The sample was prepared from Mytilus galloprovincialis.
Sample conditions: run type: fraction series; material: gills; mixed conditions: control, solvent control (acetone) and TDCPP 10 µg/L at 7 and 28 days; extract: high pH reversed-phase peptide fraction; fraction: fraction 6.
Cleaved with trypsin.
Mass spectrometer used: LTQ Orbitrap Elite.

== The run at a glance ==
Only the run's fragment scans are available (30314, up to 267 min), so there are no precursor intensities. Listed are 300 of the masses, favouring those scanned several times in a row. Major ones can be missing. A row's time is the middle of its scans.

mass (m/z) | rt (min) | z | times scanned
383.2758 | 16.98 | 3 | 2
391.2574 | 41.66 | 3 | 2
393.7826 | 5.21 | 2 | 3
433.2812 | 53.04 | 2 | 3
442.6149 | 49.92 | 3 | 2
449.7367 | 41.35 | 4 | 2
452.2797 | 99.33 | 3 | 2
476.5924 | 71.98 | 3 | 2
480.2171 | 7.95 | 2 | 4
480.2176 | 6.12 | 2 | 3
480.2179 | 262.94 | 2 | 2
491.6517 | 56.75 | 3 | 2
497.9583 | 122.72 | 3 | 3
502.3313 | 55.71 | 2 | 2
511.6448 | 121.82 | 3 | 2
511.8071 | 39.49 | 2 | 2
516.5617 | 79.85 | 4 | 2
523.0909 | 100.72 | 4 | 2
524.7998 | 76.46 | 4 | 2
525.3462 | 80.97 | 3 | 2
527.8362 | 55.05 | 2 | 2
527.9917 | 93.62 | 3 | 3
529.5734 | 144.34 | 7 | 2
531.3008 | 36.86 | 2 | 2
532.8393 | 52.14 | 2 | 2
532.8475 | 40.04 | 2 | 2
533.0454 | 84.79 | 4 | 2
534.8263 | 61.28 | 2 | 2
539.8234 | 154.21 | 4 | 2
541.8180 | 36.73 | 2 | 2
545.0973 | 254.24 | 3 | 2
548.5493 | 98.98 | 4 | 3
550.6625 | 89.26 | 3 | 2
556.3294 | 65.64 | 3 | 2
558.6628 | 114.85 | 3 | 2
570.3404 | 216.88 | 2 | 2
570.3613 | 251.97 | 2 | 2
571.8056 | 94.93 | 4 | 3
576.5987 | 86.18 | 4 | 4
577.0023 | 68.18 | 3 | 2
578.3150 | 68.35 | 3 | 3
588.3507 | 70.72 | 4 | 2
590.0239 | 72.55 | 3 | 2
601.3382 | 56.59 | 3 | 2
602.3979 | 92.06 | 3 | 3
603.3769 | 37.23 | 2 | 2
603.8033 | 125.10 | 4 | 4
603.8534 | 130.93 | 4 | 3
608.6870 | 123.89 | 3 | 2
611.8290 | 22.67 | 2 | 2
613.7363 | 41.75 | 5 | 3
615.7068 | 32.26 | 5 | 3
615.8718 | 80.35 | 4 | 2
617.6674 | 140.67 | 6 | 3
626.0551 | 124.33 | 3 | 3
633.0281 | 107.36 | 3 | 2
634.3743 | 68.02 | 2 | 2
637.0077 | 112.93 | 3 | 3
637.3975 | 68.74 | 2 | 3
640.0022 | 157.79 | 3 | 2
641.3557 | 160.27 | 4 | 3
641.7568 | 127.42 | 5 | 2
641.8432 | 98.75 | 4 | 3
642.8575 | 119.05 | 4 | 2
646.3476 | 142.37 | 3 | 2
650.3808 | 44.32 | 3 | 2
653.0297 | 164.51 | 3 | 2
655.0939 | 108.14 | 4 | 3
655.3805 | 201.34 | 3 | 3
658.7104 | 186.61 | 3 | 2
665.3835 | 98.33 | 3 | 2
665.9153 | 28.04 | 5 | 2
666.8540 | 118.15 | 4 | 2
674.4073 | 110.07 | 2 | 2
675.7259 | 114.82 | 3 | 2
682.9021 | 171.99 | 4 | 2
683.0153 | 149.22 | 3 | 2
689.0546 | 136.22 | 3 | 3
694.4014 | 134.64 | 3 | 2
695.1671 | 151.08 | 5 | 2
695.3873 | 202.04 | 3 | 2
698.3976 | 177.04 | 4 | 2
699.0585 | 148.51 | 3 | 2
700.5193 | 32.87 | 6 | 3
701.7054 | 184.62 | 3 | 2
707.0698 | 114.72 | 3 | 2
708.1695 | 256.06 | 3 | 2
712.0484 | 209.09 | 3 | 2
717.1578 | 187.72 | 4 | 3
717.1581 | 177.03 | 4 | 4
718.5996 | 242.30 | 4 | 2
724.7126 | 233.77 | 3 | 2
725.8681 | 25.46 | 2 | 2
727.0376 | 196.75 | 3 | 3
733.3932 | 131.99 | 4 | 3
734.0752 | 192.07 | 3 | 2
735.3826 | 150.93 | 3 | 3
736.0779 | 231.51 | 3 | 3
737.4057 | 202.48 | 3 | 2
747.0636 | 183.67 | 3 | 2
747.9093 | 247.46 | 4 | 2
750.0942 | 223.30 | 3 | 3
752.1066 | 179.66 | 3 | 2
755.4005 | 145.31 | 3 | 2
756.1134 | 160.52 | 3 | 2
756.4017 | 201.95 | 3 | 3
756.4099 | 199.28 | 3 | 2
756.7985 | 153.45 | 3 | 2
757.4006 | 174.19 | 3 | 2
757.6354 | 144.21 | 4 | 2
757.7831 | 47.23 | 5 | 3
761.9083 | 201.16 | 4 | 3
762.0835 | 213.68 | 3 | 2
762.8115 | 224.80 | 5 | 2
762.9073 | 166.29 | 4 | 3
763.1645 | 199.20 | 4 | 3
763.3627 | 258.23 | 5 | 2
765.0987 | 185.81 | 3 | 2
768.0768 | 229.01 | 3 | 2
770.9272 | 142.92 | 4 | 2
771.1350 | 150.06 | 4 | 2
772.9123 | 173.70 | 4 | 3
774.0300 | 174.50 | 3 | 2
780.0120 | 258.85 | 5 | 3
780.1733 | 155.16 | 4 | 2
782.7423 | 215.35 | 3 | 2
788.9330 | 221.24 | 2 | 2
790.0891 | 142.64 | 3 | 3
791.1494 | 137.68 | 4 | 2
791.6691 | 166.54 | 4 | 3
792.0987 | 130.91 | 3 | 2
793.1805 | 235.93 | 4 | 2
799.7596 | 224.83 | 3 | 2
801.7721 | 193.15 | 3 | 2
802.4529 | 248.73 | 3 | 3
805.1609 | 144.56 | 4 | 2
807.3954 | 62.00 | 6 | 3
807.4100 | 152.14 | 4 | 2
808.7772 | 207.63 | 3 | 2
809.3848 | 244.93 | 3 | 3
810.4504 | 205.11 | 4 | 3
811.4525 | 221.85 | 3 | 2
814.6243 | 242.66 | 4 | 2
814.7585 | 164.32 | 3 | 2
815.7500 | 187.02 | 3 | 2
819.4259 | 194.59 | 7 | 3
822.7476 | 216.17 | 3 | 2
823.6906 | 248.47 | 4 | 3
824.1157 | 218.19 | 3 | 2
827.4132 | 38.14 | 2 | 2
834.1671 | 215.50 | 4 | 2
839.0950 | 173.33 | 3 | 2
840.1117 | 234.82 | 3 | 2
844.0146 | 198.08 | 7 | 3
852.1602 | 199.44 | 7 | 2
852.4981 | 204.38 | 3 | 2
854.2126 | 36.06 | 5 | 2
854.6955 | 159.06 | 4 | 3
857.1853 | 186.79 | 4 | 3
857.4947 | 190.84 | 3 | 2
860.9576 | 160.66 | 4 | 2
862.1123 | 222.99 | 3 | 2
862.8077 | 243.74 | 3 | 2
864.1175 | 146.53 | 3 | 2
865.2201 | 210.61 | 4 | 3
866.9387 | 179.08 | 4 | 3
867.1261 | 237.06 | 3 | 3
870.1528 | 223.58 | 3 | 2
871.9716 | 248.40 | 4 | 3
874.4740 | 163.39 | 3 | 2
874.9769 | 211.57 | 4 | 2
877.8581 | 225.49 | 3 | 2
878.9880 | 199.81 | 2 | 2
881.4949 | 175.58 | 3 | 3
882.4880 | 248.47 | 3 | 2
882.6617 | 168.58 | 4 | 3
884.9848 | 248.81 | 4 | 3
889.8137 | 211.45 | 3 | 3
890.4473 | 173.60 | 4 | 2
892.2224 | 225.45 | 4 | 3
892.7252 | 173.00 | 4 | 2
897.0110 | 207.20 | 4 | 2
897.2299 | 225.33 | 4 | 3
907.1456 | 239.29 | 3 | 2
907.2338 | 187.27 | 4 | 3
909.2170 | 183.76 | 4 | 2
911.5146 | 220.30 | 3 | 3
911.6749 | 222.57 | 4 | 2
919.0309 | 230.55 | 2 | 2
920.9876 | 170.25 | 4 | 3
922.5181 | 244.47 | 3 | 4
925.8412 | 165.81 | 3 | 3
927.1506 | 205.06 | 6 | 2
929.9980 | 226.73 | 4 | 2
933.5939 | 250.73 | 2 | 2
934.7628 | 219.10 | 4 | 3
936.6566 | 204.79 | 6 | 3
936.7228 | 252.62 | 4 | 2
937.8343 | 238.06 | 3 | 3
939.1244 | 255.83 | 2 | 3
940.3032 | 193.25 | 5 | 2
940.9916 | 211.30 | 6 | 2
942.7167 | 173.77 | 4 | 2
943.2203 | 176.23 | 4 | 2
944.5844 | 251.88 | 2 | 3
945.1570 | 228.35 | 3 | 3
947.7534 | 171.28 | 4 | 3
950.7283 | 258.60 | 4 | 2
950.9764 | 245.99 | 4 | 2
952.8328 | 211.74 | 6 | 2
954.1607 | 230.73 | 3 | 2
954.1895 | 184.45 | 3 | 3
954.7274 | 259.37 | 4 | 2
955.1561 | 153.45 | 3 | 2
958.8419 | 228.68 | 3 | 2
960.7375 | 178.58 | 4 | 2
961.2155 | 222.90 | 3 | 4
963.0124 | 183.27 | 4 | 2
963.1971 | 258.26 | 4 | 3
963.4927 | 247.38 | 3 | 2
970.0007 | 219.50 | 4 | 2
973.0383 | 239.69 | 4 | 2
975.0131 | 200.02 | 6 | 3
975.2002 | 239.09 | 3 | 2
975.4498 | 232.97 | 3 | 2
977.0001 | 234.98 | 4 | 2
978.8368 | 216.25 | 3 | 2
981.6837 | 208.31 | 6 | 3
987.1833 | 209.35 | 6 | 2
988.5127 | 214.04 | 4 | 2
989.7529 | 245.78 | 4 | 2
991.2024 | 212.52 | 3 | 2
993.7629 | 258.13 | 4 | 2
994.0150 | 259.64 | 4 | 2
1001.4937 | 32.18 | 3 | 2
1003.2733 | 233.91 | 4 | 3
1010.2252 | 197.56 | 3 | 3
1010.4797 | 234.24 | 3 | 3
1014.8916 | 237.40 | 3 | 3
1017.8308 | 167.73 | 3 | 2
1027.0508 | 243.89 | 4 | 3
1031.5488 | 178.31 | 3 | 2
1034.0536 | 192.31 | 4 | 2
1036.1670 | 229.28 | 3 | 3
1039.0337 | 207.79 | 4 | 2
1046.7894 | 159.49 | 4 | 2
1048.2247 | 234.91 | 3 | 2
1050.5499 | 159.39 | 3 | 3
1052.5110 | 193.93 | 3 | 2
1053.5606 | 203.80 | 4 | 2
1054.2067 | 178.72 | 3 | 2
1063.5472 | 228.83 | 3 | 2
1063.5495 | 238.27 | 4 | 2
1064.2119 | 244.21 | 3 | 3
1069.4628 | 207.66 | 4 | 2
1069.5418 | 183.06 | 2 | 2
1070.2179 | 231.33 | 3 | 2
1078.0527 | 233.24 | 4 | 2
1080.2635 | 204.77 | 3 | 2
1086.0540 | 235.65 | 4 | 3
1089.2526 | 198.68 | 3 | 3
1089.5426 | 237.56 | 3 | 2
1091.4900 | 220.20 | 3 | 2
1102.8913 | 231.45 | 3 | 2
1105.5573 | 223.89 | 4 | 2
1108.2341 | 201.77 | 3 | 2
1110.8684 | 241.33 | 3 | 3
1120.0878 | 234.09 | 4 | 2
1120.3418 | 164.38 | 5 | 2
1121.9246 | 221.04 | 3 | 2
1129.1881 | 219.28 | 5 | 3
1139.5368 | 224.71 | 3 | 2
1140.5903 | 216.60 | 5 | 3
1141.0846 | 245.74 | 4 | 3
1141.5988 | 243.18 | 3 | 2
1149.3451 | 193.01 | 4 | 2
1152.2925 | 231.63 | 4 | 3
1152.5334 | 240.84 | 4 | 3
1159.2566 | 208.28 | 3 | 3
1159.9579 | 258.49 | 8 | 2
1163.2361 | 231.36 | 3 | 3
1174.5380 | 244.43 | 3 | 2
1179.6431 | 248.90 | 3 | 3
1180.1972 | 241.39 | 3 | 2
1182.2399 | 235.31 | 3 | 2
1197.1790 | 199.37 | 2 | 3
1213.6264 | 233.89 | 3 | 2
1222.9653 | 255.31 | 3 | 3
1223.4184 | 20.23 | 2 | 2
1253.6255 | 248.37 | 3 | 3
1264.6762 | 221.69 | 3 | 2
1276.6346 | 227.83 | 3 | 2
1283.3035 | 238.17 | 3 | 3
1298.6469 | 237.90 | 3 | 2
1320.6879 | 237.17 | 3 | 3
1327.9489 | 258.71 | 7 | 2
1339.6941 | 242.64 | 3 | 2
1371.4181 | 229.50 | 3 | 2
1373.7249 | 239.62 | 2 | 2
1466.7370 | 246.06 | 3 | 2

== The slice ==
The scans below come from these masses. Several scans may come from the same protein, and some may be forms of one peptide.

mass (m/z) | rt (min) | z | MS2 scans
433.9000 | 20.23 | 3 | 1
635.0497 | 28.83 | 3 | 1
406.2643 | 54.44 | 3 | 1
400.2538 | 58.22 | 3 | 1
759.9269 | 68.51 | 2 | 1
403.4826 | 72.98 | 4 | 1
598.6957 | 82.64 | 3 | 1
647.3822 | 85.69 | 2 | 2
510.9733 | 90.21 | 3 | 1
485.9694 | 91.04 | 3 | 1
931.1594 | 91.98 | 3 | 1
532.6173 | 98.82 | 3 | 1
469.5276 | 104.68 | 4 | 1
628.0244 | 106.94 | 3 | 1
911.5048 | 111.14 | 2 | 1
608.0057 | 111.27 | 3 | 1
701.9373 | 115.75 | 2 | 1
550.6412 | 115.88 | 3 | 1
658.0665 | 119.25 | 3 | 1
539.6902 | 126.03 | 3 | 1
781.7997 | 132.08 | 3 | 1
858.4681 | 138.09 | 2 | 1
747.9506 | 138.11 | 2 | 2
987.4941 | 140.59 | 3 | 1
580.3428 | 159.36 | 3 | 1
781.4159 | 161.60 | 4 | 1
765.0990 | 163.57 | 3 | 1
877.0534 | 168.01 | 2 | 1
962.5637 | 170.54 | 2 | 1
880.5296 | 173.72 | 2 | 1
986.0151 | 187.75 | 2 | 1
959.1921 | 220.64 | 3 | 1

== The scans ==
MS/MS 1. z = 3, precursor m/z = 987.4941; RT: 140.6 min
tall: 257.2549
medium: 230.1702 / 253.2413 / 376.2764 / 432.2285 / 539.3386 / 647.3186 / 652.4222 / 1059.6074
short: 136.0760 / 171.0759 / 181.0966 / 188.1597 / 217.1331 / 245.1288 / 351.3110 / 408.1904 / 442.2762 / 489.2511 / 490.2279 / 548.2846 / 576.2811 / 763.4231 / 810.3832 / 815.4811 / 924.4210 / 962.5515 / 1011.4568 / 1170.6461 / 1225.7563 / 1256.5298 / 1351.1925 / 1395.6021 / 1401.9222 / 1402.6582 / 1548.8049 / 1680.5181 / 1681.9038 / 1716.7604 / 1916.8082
Peptide call: [TMT6plex]-SDGSAYNSMNRPTYQPFYLYK[TMT6plex] (near certain)
Protein: Apextrin C-terminal domain-containing protein (AM593_08842, A0A3L5TSM3)
Explained peaks:
mz,ion
136.0760,imm(Y)
217.1331,internal-PF-CO
230.1702,cleaved tag
245.1288,internal-PF
376.2764,y(1)
408.1904,internal-PFY
432.2285,b(2)
489.2511,b(3)
490.2279,internal-PTYQ
539.3386,y(2)
548.2846,a(4)
576.2811,b(4)
647.3186,b(5)
652.4222,y(3)
810.3832,b(6)
815.4811,y(4)
924.4210,b(7)
962.5515,y(5)
1011.4568,b(8)
1059.6074,y(6)
1170.6461,y(7)-NH3
1256.5298,b(10)
1395.6021,b(11)-NH3

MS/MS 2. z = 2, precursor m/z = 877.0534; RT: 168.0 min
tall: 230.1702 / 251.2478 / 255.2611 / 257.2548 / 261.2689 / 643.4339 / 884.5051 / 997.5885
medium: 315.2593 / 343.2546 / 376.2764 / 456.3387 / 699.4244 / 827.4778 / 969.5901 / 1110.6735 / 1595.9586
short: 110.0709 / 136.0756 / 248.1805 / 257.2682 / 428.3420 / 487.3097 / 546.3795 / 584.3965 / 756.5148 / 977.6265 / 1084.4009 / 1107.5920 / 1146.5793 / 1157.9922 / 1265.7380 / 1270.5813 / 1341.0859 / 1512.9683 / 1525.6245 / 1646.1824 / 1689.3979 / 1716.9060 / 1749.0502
Peptide call: [TMT6plex]-LLQDQGIIPGIK[TMT6plex] (near certain)
Protein: Fructose-bisphosphate aldolase (MGAL_10B028849, A0A8B6BVI8)
Explained peaks:
mz,ion
230.1702,cleaved tag
315.2593,a(1)
343.2546,b(1)
376.2764,y(1)
428.3420,a(2)
456.3387,b(2)
546.3795,y(3)
584.3965,b(3)
643.4339,y(4)
699.4244,b(4)
756.5148,y(5)
827.4778,b(5)
884.5051,b(6)
969.5901,a(7)
997.5885,b(7)
1110.6735,b(8)

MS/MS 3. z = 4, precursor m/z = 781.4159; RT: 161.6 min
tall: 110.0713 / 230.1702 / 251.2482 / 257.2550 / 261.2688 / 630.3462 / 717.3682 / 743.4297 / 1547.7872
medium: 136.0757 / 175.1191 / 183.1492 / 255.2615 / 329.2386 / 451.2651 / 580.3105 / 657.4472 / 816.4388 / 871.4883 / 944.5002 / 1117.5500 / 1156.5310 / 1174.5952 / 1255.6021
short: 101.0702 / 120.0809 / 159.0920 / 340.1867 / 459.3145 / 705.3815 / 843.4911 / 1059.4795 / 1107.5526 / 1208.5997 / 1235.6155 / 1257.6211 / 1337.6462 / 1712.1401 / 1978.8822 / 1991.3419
Peptide call: [TMT6plex]-VWDLQMDTK[TMT6plex]PIETYQVHEYLR (near certain)
Protein: Serine/threonine-protein phosphatase 2A regulatory subunit B (MGAL_10B088162, A0A8B6E4W6)
Explained peaks:
mz,ion
101.0702,imm(Q)
110.0713,imm(H)
136.0757,imm(Y)
159.0920,imm(W)
175.1191,y(1)
230.1702,cleaved tag
329.2386,b(1)
340.1867,internal-PIE
451.2651,y(3)
459.3145,internal-TK[TMT6plex]
580.3105,y(4)
630.3462,b(3)
705.3815,internal-MDTK[TMT6plex]
717.3682,y(5)
743.4297,b(4)
816.4388,y(6)
843.4911,a(5)
871.4883,b(5)
944.5002,y(7)
1107.5526,y(8)
1117.5500,b(7)
1208.5997,y(9)
1337.6462,y(10)
1547.7872,y(12)

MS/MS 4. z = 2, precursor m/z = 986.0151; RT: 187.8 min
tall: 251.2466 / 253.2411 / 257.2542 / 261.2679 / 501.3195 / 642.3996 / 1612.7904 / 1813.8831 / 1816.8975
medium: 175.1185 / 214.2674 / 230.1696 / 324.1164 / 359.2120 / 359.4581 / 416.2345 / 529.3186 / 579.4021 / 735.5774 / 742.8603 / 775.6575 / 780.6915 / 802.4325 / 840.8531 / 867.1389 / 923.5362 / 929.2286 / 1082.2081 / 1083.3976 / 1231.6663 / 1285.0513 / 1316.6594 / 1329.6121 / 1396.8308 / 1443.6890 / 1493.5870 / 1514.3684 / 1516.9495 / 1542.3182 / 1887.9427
Peptide call: [TMT6plex]-EGLIC[Carbamidomethyl]NETLGYFLGR (near certain)
Protein: Glycine--tRNA ligase (MGAL_10B063688, A0A8B6D126)
Explained peaks:
mz,ion
175.1185,y(1)
230.1696,cleaved tag
359.2120,b(1)
416.2345,b(2)
501.3195,a(3)
529.3186,b(3)
642.3996,b(4)
802.4325,b(5)
1316.6594,b(10)
1329.6121,y(11)
1612.7904,y(14)

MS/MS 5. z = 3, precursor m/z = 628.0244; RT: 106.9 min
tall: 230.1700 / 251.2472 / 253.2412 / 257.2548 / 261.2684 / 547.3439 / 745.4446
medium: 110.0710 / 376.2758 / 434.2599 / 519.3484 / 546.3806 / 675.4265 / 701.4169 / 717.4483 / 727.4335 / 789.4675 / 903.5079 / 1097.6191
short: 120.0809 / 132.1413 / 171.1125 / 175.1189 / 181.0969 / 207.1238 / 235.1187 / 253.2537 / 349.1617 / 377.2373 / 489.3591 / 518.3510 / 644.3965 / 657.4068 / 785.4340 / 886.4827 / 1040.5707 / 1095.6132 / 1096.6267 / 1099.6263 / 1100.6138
Peptide call: [TMT6plex]-FGIPTPHNNEGIK[TMT6plex] (near certain)
Protein: Uncharacterized protein (MGAL_10B054782, A0A8B6CF55)
Explained peaks:
mz,ion
110.0710,imm(H)
120.0809,imm(F)
171.1125,internal-GI
207.1238,internal-PH-CO
230.1700,cleaved tag
235.1187,internal-PH
349.1617,internal-PHN
376.2758,y(1)
377.2373,b(1)
434.2599,b(2)
489.3591,y(2)
519.3484,a(3)
546.3806,y(3)
547.3439,b(3)
644.3965,b(4)
657.4068,y(4)-H2O
675.4265,y(4)
717.4483,a(5)
727.4335,b(5)-H2O
745.4446,b(5)
789.4675,y(5)
886.4827,y(6)-NH3
903.5079,y(6)
1040.5707,y(7)

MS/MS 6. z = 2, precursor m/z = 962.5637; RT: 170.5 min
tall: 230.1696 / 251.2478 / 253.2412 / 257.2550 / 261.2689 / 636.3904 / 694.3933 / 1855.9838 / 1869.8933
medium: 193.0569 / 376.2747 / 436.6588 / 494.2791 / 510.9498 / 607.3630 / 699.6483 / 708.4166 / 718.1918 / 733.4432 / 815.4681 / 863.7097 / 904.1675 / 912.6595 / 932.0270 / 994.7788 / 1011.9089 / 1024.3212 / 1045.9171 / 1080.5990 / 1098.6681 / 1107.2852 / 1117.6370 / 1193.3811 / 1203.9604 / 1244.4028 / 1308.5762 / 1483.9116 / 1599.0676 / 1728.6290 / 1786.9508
Peptide call: [TMT6plex]-TYLSLPAEIAPYK[TMT6plex] (near certain)
Protein: Glycine--tRNA ligase (MGAL_10B063688, A0A8B6D126)
Explained peaks:
mz,ion
230.1696,cleaved tag
376.2747,y(1)
494.2791,b(2)
607.3630,b(3)
636.3904,y(3)
694.3933,b(4)
1117.6370,y(8)

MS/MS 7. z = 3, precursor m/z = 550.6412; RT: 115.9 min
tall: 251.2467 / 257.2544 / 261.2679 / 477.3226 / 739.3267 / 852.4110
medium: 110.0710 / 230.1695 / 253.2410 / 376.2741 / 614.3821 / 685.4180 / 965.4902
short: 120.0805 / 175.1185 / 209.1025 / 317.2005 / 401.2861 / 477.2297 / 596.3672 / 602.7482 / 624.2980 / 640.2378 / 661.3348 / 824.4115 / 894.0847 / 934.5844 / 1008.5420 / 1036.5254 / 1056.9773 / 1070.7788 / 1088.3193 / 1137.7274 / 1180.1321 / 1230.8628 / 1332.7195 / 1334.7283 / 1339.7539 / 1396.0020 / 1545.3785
Peptide call: [TMT6plex]-SC[Carbamidomethyl]FDLLAHTK[TMT6plex] (near certain)
Protein: Glycine--tRNA ligase (MGAL_10B063688, A0A8B6D126)
Explained peaks:
mz,ion
110.0710,imm(H)
120.0805,imm(F)
209.1025,internal-AH
230.1695,cleaved tag
317.2005,b(1)
376.2741,y(1)
477.2297,b(2)
477.3226,y(2)
596.3672,y(3)-H2O
614.3821,y(3)
624.2980,b(3)
685.4180,y(4)
739.3267,b(4)
824.4115,a(5)
852.4110,b(5)
965.4902,b(6)
1036.5254,b(7)

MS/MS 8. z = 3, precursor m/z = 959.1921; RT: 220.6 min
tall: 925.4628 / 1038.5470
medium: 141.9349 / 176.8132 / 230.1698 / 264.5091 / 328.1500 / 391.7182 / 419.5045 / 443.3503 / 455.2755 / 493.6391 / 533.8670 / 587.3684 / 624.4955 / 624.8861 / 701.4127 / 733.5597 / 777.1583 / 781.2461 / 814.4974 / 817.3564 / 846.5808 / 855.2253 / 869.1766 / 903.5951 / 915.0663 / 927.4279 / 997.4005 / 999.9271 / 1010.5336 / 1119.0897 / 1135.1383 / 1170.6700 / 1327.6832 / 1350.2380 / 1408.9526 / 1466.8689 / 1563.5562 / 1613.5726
Peptide call: [TMT6plex]-DQFTFGIPTELDIGAGGLINPNK[TMT6plex] (toss-up)
Protein: Uncharacterized protein (MGAL_10B054782, A0A8B6CF55), if the peptide is right
Explained peaks:
mz,ion
230.1698,cleaved tag
328.1500,internal-PTE
587.3684,y(3)
701.4127,y(4)
814.4974,y(5)
925.4628,b(6)
1038.5470,b(7)

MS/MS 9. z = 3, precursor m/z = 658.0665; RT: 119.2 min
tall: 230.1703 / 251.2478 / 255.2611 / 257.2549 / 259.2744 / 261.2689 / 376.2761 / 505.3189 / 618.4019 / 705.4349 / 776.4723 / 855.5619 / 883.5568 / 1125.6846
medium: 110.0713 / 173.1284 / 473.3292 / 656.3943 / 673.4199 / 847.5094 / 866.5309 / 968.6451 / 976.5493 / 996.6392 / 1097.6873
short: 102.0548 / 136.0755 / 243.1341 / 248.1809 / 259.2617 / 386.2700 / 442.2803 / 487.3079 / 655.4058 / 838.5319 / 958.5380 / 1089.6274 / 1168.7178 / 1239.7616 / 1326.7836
Peptide call: [TMT6plex]-RVTSPLIEAASIEK[TMT6plex] (near certain)
Protein: Proteasome subunit alpha type (MGAL_10B062680, A0A8B6FI99)
Explained peaks:
mz,ion
102.0548,imm(E)
230.1703,cleaved tag
243.1341,internal-IE
376.2761,y(1)
386.2700,b(1)
442.2803,b(6)++
487.3079,y(2)-H2O
505.3189,y(2)
618.4019,y(3)
655.4058,b(4)-H2O
656.3943,b(4)-NH3
673.4199,b(4)
705.4349,y(4)
776.4723,y(5)
847.5094,y(6)
855.5619,a(6)
866.5309,b(6)-NH3
883.5568,b(6)
958.5380,y(7)-H2O
968.6451,a(7)
976.5493,y(7)
996.6392,b(7)
1089.6274,y(8)
1097.6873,a(8)
1125.6846,b(8)

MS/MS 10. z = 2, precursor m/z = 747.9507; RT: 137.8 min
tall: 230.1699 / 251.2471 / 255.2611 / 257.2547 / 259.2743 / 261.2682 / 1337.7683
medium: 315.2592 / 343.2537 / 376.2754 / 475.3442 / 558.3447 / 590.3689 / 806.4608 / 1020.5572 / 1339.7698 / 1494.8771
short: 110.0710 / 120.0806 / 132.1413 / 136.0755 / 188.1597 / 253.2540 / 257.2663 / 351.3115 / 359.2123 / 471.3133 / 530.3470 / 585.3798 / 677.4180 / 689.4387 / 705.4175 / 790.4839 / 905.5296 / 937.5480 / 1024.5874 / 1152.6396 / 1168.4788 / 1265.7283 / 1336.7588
Peptide call: [TMT6plex]-LQSFTVDVK[TMT6plex] (near certain)
Protein: Filamin (MGAL_10B076693, A0A8B6H907)
Explained peaks:
mz,ion
120.0806,imm(F)
230.1699,cleaved tag
315.2592,a(1)
343.2537,b(1)
376.2754,y(1)
471.3133,b(2)
475.3442,y(2)
530.3470,a(3)
558.3447,b(3)
590.3689,y(3)
677.4180,a(4)
689.4387,y(4)
705.4175,b(4)
790.4839,y(5)
806.4608,b(5)
905.5296,b(6)
937.5480,y(6)
1020.5572,b(7)
1024.5874,y(7)
1152.6396,y(8)

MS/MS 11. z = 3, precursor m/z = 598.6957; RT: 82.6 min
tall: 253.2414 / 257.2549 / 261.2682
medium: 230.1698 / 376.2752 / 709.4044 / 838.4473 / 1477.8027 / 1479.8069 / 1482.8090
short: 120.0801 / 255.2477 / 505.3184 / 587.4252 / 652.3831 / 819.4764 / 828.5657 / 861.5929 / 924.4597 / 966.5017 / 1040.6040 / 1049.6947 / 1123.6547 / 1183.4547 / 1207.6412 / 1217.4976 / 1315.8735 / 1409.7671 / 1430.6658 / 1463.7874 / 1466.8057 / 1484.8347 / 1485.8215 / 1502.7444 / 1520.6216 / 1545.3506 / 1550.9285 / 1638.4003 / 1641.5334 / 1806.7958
Peptide call: [TMT6plex]-K[TMT6plex]LQQEGFEK[TMT6plex] (near certain)
Protein: Glucosidase 2 subunit beta (MGAL_10B008376, A0A8B6BHJ8)
Explained peaks:
mz,ion
120.0801,imm(F)
230.1698,cleaved tag
376.2752,y(1)
505.3184,y(2)
587.4252,b(1)
652.3831,y(3)
709.4044,y(4)
828.5657,b(3)
838.4473,y(5)
966.5017,y(6)
1207.6412,y(8)

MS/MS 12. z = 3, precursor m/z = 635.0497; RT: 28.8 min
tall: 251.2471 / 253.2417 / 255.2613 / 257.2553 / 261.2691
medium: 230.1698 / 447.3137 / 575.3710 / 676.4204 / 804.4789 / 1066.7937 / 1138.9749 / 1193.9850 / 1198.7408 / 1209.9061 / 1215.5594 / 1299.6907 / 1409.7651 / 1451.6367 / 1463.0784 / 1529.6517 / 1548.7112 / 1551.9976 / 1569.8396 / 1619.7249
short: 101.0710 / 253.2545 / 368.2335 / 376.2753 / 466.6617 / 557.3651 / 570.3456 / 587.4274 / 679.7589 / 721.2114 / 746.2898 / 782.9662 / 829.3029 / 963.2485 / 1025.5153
Peptide call: [TMT6plex]-K[TMT6plex]QQQQQTQAK[TMT6plex] (very likely)
Protein: PERQ amino acid-rich with GYF domain-containing protein (MGAL_10B014791, A0A8B6E2A2)
Explained peaks:
mz,ion
101.0710,imm(Q)
230.1698,cleaved tag
376.2753,y(1)
447.3137,y(2)
557.3651,y(3)-H2O
575.3710,y(3)
587.4274,b(1)
676.4204,y(4)
804.4789,y(5)
1299.6907,y(9)-NH3

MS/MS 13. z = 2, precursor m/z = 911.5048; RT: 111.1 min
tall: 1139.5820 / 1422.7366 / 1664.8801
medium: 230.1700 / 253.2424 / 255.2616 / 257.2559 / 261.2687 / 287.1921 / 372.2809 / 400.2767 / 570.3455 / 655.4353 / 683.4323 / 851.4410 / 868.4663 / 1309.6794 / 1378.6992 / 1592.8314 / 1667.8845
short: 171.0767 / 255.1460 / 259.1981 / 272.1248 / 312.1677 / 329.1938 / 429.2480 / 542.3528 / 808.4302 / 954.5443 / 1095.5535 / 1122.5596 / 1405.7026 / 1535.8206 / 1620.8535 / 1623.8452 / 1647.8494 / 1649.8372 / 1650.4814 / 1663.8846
Peptide call: [TMT6plex]-GLP[Oxidation]GIP[Oxidation]GTP[Oxidation]GIGAQGPR (toss-up)
Protein: Collagen, type XVIII, alpha (MGAL_10B039461, A0A8B6F7Q1), if the peptide is right
Explained peaks:
mz,ion
171.0767,internal-P[Oxidation]G
230.1700,cleaved tag
255.1460,y(2)-NH3
259.1981,a(1)
272.1248,internal-P[Oxidation]GT
287.1921,b(1)
312.1677,y(3)-NH3
329.1938,y(3)
372.2809,a(2)
400.2767,b(2)
542.3528,a(4)
570.3455,b(4)
655.4353,a(5)
683.4323,b(5)
851.4410,y(9)-NH3
868.4663,y(9)
954.5443,b(8)
1122.5596,y(12)-NH3
1139.5820,y(12)
1309.6794,y(14)
1405.7026,y(15)-NH3
1422.7366,y(15)
1535.8206,y(16)

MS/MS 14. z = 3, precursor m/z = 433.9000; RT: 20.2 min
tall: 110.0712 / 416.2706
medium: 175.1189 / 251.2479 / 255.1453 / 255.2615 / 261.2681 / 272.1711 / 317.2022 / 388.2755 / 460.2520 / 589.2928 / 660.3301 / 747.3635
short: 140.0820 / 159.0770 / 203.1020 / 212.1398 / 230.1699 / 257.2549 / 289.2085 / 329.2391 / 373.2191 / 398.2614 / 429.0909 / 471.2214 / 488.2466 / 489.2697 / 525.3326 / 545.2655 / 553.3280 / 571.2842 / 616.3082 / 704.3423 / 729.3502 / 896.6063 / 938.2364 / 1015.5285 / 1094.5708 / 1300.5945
Peptide call: [TMT6plex]-SVHSAESTPR (near certain)
Protein: Uncharacterized protein (MGAL_10B054782, A0A8B6CF55)
Explained peaks:
mz,ion
110.0712,imm(H)
159.0770,internal-SA
175.1189,y(1)
230.1699,cleaved tag
255.1453,y(2)-NH3
272.1711,y(2)
289.2085,a(1)
317.2022,b(1)
373.2191,y(3)
388.2755,a(2)
398.2614,b(2)-H2O
416.2706,b(2)
460.2520,y(4)
525.3326,a(3)
553.3280,b(3)
571.2842,y(5)-H2O
589.2928,y(5)
660.3301,y(6)
729.3502,y(7)-H2O
747.3635,y(7)

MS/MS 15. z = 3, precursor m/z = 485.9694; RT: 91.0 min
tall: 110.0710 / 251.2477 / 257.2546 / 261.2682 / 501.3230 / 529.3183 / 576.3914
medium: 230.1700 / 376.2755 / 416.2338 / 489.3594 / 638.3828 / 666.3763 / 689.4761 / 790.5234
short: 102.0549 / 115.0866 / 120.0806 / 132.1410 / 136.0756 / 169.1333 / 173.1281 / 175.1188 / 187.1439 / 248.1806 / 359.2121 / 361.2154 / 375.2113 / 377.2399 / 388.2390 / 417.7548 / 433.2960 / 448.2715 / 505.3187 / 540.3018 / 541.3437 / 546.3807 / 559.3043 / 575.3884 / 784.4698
Peptide call: [TMT6plex]-EGLHTLSIK[TMT6plex] (near certain)
Protein: Filamin (MGAL_10B076693, A0A8B6H907)
Explained peaks:
mz,ion
102.0549,imm(E)
110.0710,imm(H)
230.1700,cleaved tag
359.2121,b(1)
375.2113,b(5)-H2O++
376.2755,y(1)
388.2390,a(2)
416.2338,b(2)
489.3594,y(2)
501.3230,a(3)
529.3183,b(3)
576.3914,y(3)
638.3828,a(4)
666.3763,b(4)
689.4761,y(4)
790.5234,y(5)

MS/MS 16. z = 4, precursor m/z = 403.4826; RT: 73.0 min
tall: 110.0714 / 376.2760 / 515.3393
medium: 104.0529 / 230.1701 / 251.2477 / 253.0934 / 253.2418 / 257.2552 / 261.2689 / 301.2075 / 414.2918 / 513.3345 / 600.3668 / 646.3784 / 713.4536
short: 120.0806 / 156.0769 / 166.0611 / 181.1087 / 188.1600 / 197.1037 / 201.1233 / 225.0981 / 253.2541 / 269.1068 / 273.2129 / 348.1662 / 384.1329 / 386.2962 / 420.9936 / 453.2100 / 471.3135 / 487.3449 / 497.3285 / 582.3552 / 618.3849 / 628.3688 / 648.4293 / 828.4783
Peptide call: [TMT6plex]-ALTMHDISHK[TMT6plex] (near certain)
Protein: Glycine--tRNA ligase (MGAL_10B063688, A0A8B6D126)
Explained peaks:
mz,ion
104.0529,imm(M)
110.0714,imm(H)
197.1037,internal-SH-CO
201.1233,internal-IS
225.0981,internal-SH
230.1701,cleaved tag
253.0934,internal-HD
269.1068,internal-MH
273.2129,a(1)
301.2075,b(1)
376.2760,y(1)
384.1329,internal-MHD
386.2962,a(2)
414.2918,b(2)
453.2100,internal-HDIS
487.3449,a(3)
497.3285,b(3)-H2O
513.3345,y(2)
515.3393,b(3)
582.3552,y(3)-H2O
600.3668,y(3)
618.3849,a(4)
628.3688,b(4)-H2O
646.3784,b(4)
713.4536,y(4)
828.4783,y(5)

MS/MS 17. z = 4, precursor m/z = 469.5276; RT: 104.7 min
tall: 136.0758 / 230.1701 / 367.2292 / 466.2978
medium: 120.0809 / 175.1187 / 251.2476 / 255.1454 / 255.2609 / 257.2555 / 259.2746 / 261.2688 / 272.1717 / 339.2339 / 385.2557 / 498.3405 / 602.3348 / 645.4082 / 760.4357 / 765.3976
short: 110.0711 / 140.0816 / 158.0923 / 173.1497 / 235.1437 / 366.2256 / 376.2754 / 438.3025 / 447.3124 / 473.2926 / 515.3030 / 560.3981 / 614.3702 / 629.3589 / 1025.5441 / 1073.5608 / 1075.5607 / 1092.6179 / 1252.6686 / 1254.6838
Peptide call: [TMT6plex]-HVYEK[TMT6plex]DFLLPR (near certain)
Protein: Uncharacterized protein (MGAL_10B054782, A0A8B6CF55)
Explained peaks:
mz,ion
110.0711,imm(H)
120.0809,imm(F)
136.0758,imm(Y)
158.0923,y(1)-NH3
175.1187,y(1)
230.1701,cleaved tag
255.1454,y(2)-NH3
272.1717,y(2)
339.2339,a(1)
367.2292,b(1)
385.2557,y(3)
438.3025,a(2)
466.2978,b(2)
473.2926,internal-K[TMT6plex]D
498.3405,y(4)
602.3348,internal-EK[TMT6plex]D
629.3589,b(3)
645.4082,y(5)
760.4357,y(6)
765.3976,internal-YEK[TMT6plex]D

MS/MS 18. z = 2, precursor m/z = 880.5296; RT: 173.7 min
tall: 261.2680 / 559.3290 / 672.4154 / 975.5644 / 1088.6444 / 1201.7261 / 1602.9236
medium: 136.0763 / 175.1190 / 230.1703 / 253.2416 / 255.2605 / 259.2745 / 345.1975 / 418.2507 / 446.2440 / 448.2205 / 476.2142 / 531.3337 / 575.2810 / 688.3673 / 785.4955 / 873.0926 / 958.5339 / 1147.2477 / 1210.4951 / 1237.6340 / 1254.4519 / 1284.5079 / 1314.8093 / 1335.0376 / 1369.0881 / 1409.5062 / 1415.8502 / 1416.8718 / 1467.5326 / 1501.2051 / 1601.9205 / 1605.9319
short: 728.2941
Peptide call: [TMT6plex]-DTIIIPTGGYVIIR (likely) / [TMT6plex]-DTIILPTGGYVIIR (long shot)
Protein: Hint domain-containing protein (MGAL_10B072458, A0A8B6HLF2)
Explained peaks (top candidate):
mz,ion
136.0763,imm(Y)
175.1190,y(1)
230.1703,cleaved tag
345.1975,b(1)
418.2507,a(2)
446.2440,b(2)
476.2142,internal-PTGGY
531.3337,a(3)
559.3290,b(3)
575.2810,internal-PTGGYV
672.4154,b(4)
785.4955,b(5)
958.5339,y(9)-NH3
975.5644,y(9)
1088.6444,y(10)
1201.7261,y(11)
1314.8093,y(12)
1415.8502,y(13)

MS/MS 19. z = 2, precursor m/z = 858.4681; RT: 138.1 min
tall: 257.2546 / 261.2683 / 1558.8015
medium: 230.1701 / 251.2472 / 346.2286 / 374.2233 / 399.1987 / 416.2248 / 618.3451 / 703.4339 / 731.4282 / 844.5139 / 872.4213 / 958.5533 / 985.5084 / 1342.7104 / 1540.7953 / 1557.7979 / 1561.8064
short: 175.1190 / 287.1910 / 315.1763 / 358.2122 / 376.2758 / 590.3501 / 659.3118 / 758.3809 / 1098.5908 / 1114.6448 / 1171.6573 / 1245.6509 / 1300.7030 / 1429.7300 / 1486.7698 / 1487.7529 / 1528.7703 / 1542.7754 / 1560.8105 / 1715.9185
Peptide call: [TMT6plex]-GSPFLLNVGGEPSGR (near certain)
Protein: Filamin (MGAL_10B076693, A0A8B6H907)
Explained peaks:
mz,ion
175.1190,y(1)
230.1701,cleaved tag
287.1910,b(1)
346.2286,a(2)
358.2122,internal-PFL
374.2233,b(2)
399.1987,y(4)-NH3
416.2248,y(4)
590.3501,a(4)
618.3451,b(4)
659.3118,y(7)
703.4339,a(5)
731.4282,b(5)
758.3809,y(8)
844.5139,b(6)
872.4213,y(9)
958.5533,b(7)
985.5084,y(10)
1098.5908,y(11)
1114.6448,b(9)
1171.6573,b(10)
1245.6509,y(12)
1300.7030,b(11)
1342.7104,y(13)
1429.7300,y(14)
1715.9185,precursor

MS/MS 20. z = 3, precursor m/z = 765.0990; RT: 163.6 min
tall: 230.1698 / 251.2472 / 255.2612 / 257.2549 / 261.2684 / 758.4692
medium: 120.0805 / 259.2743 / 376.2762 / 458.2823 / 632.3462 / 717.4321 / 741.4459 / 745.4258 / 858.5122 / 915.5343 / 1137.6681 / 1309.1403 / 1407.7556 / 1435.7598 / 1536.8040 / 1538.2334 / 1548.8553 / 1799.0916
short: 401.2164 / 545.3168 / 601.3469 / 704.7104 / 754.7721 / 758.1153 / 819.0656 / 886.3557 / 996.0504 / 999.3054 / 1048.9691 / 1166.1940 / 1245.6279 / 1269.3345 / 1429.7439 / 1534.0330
Peptide call: [TMT6plex]-LDSSILGFTVSADPERK[TMT6plex] (near certain)
Protein: PERQ amino acid-rich with GYF domain-containing protein (MGAL_10B014791, A0A8B6E2A2)
Explained peaks:
mz,ion
120.0805,imm(F)
230.1698,cleaved tag
376.2762,y(1)
458.2823,b(2)
545.3168,b(3)
632.3462,b(4)
717.4321,a(5)
741.4459,y(4)-NH3
745.4258,b(5)
758.4692,y(4)
858.5122,b(6)
915.5343,b(7)
1435.7598,y(11)
1548.8553,y(12)

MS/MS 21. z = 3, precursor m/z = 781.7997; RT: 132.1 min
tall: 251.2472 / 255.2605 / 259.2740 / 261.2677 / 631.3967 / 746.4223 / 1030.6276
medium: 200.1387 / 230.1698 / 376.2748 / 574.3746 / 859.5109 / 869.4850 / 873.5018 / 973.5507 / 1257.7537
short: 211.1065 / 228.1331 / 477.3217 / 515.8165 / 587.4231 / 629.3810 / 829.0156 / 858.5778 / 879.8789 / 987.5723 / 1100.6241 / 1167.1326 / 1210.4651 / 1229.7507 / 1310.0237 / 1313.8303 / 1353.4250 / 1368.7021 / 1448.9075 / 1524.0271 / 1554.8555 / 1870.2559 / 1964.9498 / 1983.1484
Peptide call: [TMT6plex]-K[TMT6plex]GTLGDININIDGPTK[TMT6plex] (near certain)
Protein: Filamin (MGAL_10B076693, A0A8B6H907)
Explained peaks:
mz,ion
200.1387,internal-IN-CO
228.1331,internal-IN
230.1698,cleaved tag
376.2748,y(1)
477.3217,y(2)
515.8165,b(6)++
574.3746,y(3)
587.4231,b(1)
629.3810,b(8)++
631.3967,y(4)
746.4223,y(5)
858.5778,b(4)
859.5109,y(6)
973.5507,y(7)
1030.6276,b(6)
1229.7507,a(8)
1257.7537,b(8)

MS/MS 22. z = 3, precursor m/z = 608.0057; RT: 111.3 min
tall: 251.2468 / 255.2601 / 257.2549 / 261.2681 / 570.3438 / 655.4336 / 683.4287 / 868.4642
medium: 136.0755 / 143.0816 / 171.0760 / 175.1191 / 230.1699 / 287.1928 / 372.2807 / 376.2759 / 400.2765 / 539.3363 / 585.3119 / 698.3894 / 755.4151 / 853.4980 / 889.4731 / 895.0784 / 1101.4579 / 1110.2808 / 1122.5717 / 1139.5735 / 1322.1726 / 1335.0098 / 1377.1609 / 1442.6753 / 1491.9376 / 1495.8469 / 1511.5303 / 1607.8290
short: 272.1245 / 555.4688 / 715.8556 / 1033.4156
Peptide call: [TMT6plex]-GLP[Oxidation]GIP[Oxidation]GTP[Oxidation]GIGAQGPR (likely)
Protein: Collagen, type XVIII, alpha (MGAL_10B039461, A0A8B6F7Q1), if the peptide is right
Explained peaks:
mz,ion
175.1191,y(1)
230.1699,cleaved tag
272.1245,internal-P[Oxidation]GT
287.1928,b(1)
372.2807,a(2)
400.2765,b(2)
570.3438,b(4)
585.3119,y(6)
655.4336,a(5)
683.4287,b(5)
698.3894,y(7)
755.4151,y(8)
853.4980,b(7)
868.4642,y(9)
1139.5735,y(12)

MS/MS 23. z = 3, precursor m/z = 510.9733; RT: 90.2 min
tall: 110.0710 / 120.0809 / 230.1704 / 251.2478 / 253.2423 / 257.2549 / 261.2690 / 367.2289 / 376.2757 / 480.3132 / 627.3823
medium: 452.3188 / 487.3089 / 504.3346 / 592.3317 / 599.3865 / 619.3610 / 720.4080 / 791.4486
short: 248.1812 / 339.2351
Peptide call: [TMT6plex]-HLFIATDQK[TMT6plex] (near certain)
Protein: GDP-fucose protein O-fucosyltransferase 1 (MGAL_10B009096, A0A8B6CVY9)
Explained peaks:
mz,ion
110.0710,imm(H)
120.0809,imm(F)
230.1704,cleaved tag
339.2351,a(1)
367.2289,b(1)
376.2757,y(1)
452.3188,a(2)
480.3132,b(2)
487.3089,y(2)-NH3
504.3346,y(2)
599.3865,a(3)
619.3610,y(3)
627.3823,b(3)
720.4080,y(4)
791.4486,y(5)

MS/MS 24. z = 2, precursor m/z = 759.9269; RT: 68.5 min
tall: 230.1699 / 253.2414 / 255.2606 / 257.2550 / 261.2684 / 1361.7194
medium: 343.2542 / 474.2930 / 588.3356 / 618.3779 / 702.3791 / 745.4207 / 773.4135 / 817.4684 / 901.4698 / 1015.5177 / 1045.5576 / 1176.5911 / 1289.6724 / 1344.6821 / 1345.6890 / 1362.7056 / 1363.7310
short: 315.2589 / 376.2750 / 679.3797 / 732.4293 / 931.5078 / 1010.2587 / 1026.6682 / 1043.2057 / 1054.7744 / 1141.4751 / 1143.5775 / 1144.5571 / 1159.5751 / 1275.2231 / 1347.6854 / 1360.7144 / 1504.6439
Peptide call: [TMT6plex]-LMNNAQNQK[TMT6plex] (near certain)
Protein: Nuclear protein 1 (MGAL_10B050630, A0A8B6E230)
Explained peaks:
mz,ion
230.1699,cleaved tag
315.2589,a(1)
343.2542,b(1)
376.2750,y(1)
474.2930,b(2)
588.3356,b(3)
618.3779,y(3)
702.3791,b(4)
745.4207,a(5)
773.4135,b(5)
817.4684,y(5)
901.4698,b(6)
931.5078,y(6)
1015.5177,b(7)
1045.5576,y(7)
1143.5775,b(8)
1159.5751,y(8)-NH3
1176.5911,y(8)

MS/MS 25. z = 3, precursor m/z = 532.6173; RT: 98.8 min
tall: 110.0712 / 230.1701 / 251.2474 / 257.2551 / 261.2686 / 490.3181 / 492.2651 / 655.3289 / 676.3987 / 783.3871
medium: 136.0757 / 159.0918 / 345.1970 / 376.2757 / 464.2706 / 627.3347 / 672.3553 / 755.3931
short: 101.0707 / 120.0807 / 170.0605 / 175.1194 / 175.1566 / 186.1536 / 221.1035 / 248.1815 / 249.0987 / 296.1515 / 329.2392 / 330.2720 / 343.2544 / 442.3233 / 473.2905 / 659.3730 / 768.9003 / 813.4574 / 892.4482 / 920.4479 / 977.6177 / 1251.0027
Peptide call: [TMT6plex]-DFYQHWNK[TMT6plex] (near certain)
Protein: Microtubule-associated protein 1 (MGAL_10B001951, A0A8B6FCP0)
Explained peaks:
mz,ion
101.0707,imm(Q)
110.0712,imm(H)
120.0807,imm(F)
136.0757,imm(Y)
159.0918,imm(W)
230.1701,cleaved tag
345.1970,b(1)
376.2757,y(1)
464.2706,a(2)
473.2905,y(2)-NH3
490.3181,y(2)
492.2651,b(2)
627.3347,a(3)
655.3289,b(3)
659.3730,y(3)-NH3
676.3987,y(3)
755.3931,a(4)
783.3871,b(4)
813.4574,y(4)
892.4482,a(5)
920.4479,b(5)

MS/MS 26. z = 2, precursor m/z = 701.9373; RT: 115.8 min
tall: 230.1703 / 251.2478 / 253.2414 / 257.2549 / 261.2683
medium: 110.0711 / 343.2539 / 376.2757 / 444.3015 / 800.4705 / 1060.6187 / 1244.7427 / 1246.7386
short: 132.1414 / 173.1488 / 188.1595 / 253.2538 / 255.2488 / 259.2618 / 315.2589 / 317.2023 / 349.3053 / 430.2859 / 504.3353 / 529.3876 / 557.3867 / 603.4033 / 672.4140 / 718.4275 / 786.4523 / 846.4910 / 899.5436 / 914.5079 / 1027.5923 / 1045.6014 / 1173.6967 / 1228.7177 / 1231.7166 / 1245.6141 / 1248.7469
Peptide call: [TMT6plex]-LTLQDVQK[TMT6plex] (near certain)
Protein: CAP-Gly domain-containing linker protein 1 (MGAL_10B010417, A0A8B6HH45)
Explained peaks:
mz,ion
230.1703,cleaved tag
315.2589,a(1)
343.2539,b(1)
376.2757,y(1)
444.3015,b(2)
504.3353,y(2)
529.3876,a(3)
557.3867,b(3)
603.4033,y(3)
718.4275,y(4)
800.4705,b(5)
846.4910,y(5)
899.5436,b(6)
1027.5923,b(7)
1060.6187,y(7)

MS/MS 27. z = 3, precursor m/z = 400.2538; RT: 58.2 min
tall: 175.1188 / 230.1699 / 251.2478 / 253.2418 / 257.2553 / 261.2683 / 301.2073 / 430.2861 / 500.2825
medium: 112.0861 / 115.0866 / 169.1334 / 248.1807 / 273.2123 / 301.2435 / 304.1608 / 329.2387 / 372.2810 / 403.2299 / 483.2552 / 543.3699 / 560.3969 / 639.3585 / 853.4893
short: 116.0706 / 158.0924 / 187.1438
Peptide call: [TMT6plex]-VTLRPVER (near certain)
Protein: Neuronal cell adhesion molecule (MGAL_10B030558, A0A8B6CI58)
Explained peaks:
mz,ion
112.0861,imm(R-NH3)
158.0924,y(1)-NH3
175.1188,y(1)
230.1699,cleaved tag
301.2435,a(1)
304.1608,y(2)
329.2387,b(1)
403.2299,y(3)
430.2861,b(2)
483.2552,y(4)-NH3
500.2825,y(4)
543.3699,b(3)
639.3585,y(5)-NH3
853.4893,y(7)-NH3

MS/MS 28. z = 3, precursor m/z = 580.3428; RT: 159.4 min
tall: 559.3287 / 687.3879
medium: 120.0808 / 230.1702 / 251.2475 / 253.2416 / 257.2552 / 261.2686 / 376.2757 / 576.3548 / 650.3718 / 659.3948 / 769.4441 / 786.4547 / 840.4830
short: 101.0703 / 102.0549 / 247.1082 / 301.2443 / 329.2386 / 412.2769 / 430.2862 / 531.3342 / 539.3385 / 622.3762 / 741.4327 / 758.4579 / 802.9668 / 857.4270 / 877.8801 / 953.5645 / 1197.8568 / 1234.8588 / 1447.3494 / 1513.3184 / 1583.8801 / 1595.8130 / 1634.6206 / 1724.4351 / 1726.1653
Peptide call: [TMT6plex]-VTEQVLAFT[Dehydrated]YK[TMT6plex] (very likely)
Protein: Fructose-bisphosphate aldolase (MGAL_10B028849, A0A8B6BVI8)
Explained peaks:
mz,ion
101.0703,imm(Q)
102.0549,imm(E)
120.0808,imm(F)
230.1702,cleaved tag
247.1082,internal-T[Dehydrated]Y
301.2443,a(1)
329.2386,b(1)
376.2757,y(1)
412.2769,b(2)-H2O
430.2862,b(2)
531.3342,a(3)
539.3385,y(2)
559.3287,b(3)
622.3762,y(3)
659.3948,a(4)
687.3879,b(4)
758.4579,a(5)
769.4441,y(4)
786.4547,b(5)
840.4830,y(5)
953.5645,y(6)

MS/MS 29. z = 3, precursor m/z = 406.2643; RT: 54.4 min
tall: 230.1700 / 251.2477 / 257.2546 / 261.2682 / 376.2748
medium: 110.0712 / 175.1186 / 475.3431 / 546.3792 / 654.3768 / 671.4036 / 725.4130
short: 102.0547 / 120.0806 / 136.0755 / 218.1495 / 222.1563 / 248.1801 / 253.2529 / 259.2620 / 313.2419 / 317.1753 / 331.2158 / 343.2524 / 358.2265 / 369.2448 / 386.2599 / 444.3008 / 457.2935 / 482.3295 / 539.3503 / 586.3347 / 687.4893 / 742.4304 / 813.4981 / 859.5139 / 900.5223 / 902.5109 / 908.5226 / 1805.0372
Peptide call: [TMT6plex]-RLGDAVK[TMT6plex] (likely)
Protein: Glycine--tRNA ligase (MGAL_10B063688, A0A8B6D126), if the peptide is right
Explained peaks:
mz,ion
230.1700,cleaved tag
376.2748,y(1)
475.3431,y(2)
482.3295,b(2)-NH3
539.3503,b(3)-NH3
546.3792,y(3)
654.3768,b(4)-NH3
671.4036,b(4)
725.4130,b(5)-NH3
813.4981,y(6)-H2O

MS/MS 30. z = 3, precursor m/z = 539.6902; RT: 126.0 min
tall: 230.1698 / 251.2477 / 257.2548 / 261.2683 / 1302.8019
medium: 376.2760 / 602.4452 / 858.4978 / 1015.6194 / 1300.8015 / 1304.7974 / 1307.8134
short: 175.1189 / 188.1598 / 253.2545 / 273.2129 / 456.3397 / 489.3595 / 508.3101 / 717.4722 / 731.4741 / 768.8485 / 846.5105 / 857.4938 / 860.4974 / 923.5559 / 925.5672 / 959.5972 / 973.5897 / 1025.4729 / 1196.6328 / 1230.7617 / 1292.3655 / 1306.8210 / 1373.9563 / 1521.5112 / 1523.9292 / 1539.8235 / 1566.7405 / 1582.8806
Peptide call: [TMT6plex]-AK[TMT6plex]LEDLLK[TMT6plex] (very likely)
Protein: Glycine--tRNA ligase (MGAL_10B063688, A0A8B6D126)
Explained peaks:
mz,ion
230.1698,cleaved tag
273.2129,a(1)
376.2760,y(1)
489.3595,y(2)
508.3101,b(5)++
602.4452,y(3)
717.4722,y(4)
846.5105,y(5)
959.5972,y(6)
1015.6194,b(5)

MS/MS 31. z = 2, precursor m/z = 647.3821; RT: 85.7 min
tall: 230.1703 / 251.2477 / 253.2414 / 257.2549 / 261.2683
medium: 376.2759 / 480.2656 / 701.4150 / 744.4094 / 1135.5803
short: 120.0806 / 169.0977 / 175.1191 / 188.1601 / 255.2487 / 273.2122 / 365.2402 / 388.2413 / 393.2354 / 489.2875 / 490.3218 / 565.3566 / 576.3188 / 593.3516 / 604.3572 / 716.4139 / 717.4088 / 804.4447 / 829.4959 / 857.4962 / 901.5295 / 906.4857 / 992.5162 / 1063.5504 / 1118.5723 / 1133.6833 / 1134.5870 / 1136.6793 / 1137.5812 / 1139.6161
Peptide call: [TMT6plex]-YSLPNNK[TMT6plex] (very likely)
Protein: E3 ubiquitin-protein ligase HUWE1 (MGAL_10B058464, A0A8B6D2Q9)
Explained peaks:
mz,ion
230.1703,cleaved tag
365.2402,a(1)
376.2759,y(1)
393.2354,b(1)
480.2656,b(2)
490.3218,y(2)
565.3566,a(3)
593.3516,b(3)
604.3572,y(3)
701.4150,y(4)
804.4447,b(5)
901.5295,y(6)
Likely co-fragmented peptide: [TMT6plex]-ASTSPALFNR [z=2] - y(1) 175.1191, b(2) 388.2413, b(3) 489.2875, b(4) 576.3188, y(6) 717.4088, b(6) 744.4094, b(7) 857.4962, y(9) 992.5162

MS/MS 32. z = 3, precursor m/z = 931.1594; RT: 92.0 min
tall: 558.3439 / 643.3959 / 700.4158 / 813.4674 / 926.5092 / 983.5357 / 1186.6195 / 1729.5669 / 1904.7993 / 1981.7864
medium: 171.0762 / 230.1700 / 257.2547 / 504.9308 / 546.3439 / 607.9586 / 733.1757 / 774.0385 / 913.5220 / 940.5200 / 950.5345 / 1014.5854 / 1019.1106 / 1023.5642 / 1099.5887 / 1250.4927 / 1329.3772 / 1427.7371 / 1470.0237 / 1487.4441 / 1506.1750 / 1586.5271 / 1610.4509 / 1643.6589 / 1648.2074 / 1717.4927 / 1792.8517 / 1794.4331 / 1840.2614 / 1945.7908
Peptide call: [TMT6plex]-SIQGPTGATGSP[Oxidation]GVQGPAGP[Oxidation]P[Oxidation]GPP[Oxidation]GK[TMT6plex] (long shot)
Protein: Collagen, type XVIII, alpha (MGAL_10B039461, A0A8B6F7Q1), if the peptide is right
Explained peaks:
mz,ion
230.1700,cleaved tag
546.3439,y(3)
558.3439,b(3)
643.3959,y(4)
700.4158,y(5)
813.4674,b(6)
926.5092,y(7)
983.5357,y(8)
1099.5887,b(10)
1186.6195,b(11)

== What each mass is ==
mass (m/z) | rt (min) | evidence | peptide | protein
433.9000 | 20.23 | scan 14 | [TMT6plex]-SVHSAESTPR | Uncharacterized protein (A0A8B6CF55)
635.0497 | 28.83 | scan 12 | [TMT6plex]-K[TMT6plex]QQQQQTQAK[TMT6plex] | PERQ amino acid-rich with GYF domain-containing protein (A0A8B6E2A2)
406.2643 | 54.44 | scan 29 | [TMT6plex]-RLGDAVK[TMT6plex] (uncertain) | Glycine--tRNA ligase (A0A8B6D126), if the peptide is right
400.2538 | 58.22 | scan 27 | [TMT6plex]-VTLRPVER | Neuronal cell adhesion molecule (A0A8B6CI58)
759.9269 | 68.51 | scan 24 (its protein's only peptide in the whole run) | [TMT6plex]-LMNNAQNQK[TMT6plex] | Nuclear protein 1 (A0A8B6E230) (rests on one peptide)
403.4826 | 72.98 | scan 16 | [TMT6plex]-ALTMHDISHK[TMT6plex] | Glycine--tRNA ligase (A0A8B6D126)
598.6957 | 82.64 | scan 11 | [TMT6plex]-K[TMT6plex]LQQEGFEK[TMT6plex] | Glucosidase 2 subunit beta (A0A8B6BHJ8)
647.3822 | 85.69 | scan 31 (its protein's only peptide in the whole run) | [TMT6plex]-YSLPNNK[TMT6plex] | E3 ubiquitin-protein ligase HUWE1 (A0A8B6D2Q9) (rests on one peptide)
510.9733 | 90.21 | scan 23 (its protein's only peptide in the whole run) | [TMT6plex]-HLFIATDQK[TMT6plex] | GDP-fucose protein O-fucosyltransferase 1 (A0A8B6CVY9) (rests on one peptide)
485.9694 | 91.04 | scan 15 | [TMT6plex]-EGLHTLSIK[TMT6plex] | Filamin (A0A8B6H907)
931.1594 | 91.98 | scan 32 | [TMT6plex]-SIQGPTGATGSP[Oxidation]GVQGPAGP[Oxidation]P[Oxidation]GPP[Oxidation]GK[TMT6plex] (only a guess) | Collagen, type XVIII, alpha (A0A8B6F7Q1), if the peptide is right
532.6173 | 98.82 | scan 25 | [TMT6plex]-DFYQHWNK[TMT6plex] | Microtubule-associated protein 1 (A0A8B6FCP0)
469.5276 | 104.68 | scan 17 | [TMT6plex]-HVYEK[TMT6plex]DFLLPR | Uncharacterized protein (A0A8B6CF55)
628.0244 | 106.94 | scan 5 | [TMT6plex]-FGIPTPHNNEGIK[TMT6plex] | Uncharacterized protein (A0A8B6CF55)
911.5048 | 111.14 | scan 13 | [TMT6plex]-GLP[Oxidation]GIP[Oxidation]GTP[Oxidation]GIGAQGPR (only a guess) | Collagen, type XVIII, alpha (A0A8B6F7Q1), if the peptide is right
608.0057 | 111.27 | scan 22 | [TMT6plex]-GLP[Oxidation]GIP[Oxidation]GTP[Oxidation]GIGAQGPR (uncertain) | Collagen, type XVIII, alpha (A0A8B6F7Q1), if the peptide is right
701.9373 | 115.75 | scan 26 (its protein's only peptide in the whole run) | [TMT6plex]-LTLQDVQK[TMT6plex] | CAP-Gly domain-containing linker protein 1 (A0A8B6HH45) (rests on one peptide)
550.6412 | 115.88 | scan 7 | [TMT6plex]-SC[Carbamidomethyl]FDLLAHTK[TMT6plex] | Glycine--tRNA ligase (A0A8B6D126)
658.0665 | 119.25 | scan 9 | [TMT6plex]-RVTSPLIEAASIEK[TMT6plex] | Proteasome subunit alpha type (A0A8B6FI99)
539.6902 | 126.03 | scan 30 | [TMT6plex]-AK[TMT6plex]LEDLLK[TMT6plex] | Glycine--tRNA ligase (A0A8B6D126)
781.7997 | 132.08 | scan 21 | [TMT6plex]-K[TMT6plex]GTLGDININIDGPTK[TMT6plex] | Filamin (A0A8B6H907)
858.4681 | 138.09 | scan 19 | [TMT6plex]-GSPFLLNVGGEPSGR | Filamin (A0A8B6H907)
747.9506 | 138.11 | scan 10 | [TMT6plex]-LQSFTVDVK[TMT6plex] | Filamin (A0A8B6H907)
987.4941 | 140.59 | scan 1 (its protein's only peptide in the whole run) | [TMT6plex]-SDGSAYNSMNRPTYQPFYLYK[TMT6plex] | Apextrin C-terminal domain-containing protein (A0A3L5TSM3) (rests on one peptide)
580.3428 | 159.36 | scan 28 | [TMT6plex]-VTEQVLAFT[Dehydrated]YK[TMT6plex] | Fructose-bisphosphate aldolase (A0A8B6BVI8)
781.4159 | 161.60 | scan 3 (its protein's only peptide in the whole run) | [TMT6plex]-VWDLQMDTK[TMT6plex]PIETYQVHEYLR | Serine/threonine-protein phosphatase 2A regulatory subunit B (A0A8B6E4W6) (rests on one peptide)
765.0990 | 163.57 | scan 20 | [TMT6plex]-LDSSILGFTVSADPERK[TMT6plex] | PERQ amino acid-rich with GYF domain-containing protein (A0A8B6E2A2)
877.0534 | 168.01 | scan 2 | [TMT6plex]-LLQDQGIIPGIK[TMT6plex] | Fructose-bisphosphate aldolase (A0A8B6BVI8)
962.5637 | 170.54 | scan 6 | [TMT6plex]-TYLSLPAEIAPYK[TMT6plex] | Glycine--tRNA ligase (A0A8B6D126)
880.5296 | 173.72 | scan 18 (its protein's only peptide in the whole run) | [TMT6plex]-DTIIIPTGGYVIIR (I or L uncertain) | Hint domain-containing protein (A0A8B6HLF2) (rests on one peptide)
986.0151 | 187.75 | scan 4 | [TMT6plex]-EGLIC[Carbamidomethyl]NETLGYFLGR | Glycine--tRNA ligase (A0A8B6D126)
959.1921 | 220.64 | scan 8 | [TMT6plex]-DQFTFGIPTELDIGAGGLINPNK[TMT6plex] (uncertain) | Uncharacterized protein (A0A8B6CF55), if the peptide is right

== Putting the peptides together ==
- Scans 2 and 28: 2 peptides of Fructose-bisphosphate aldolase (MGAL_10B028849, A0A8B6BVI8). These scans cover residues 99-110 and 207-217 of its 365 residues.
- Scans 4, 6, 7, 16 and 30: 5 peptides of Glycine--tRNA ligase (MGAL_10B063688, A0A8B6D126). These scans cover residues 124-131, 400-414, 467-476, 605-617 and 639-648 of its 736 residues. Scan 29 may belong here too.
- Scans 5, 14 and 17: 3 peptides of Uncharacterized protein (MGAL_10B054782, A0A8B6CF55). These scans cover residues 174-186, 387-396 and 473-483 of its 717 residues. Scan 8 may belong here too.
- Scans 10, 15, 19 and 21: 4 peptides of Filamin (MGAL_10B076693, A0A8B6H907). These scans cover residues 106-121, 339-353, 421-429 and 782-790 of its 855 residues.
- Scans 12 and 20: 2 peptides of PERQ amino acid-rich with GYF domain-containing protein (MGAL_10B014791, A0A8B6E2A2). These scans cover residues 995-1004 and 1226-1242 of its 1252 residues.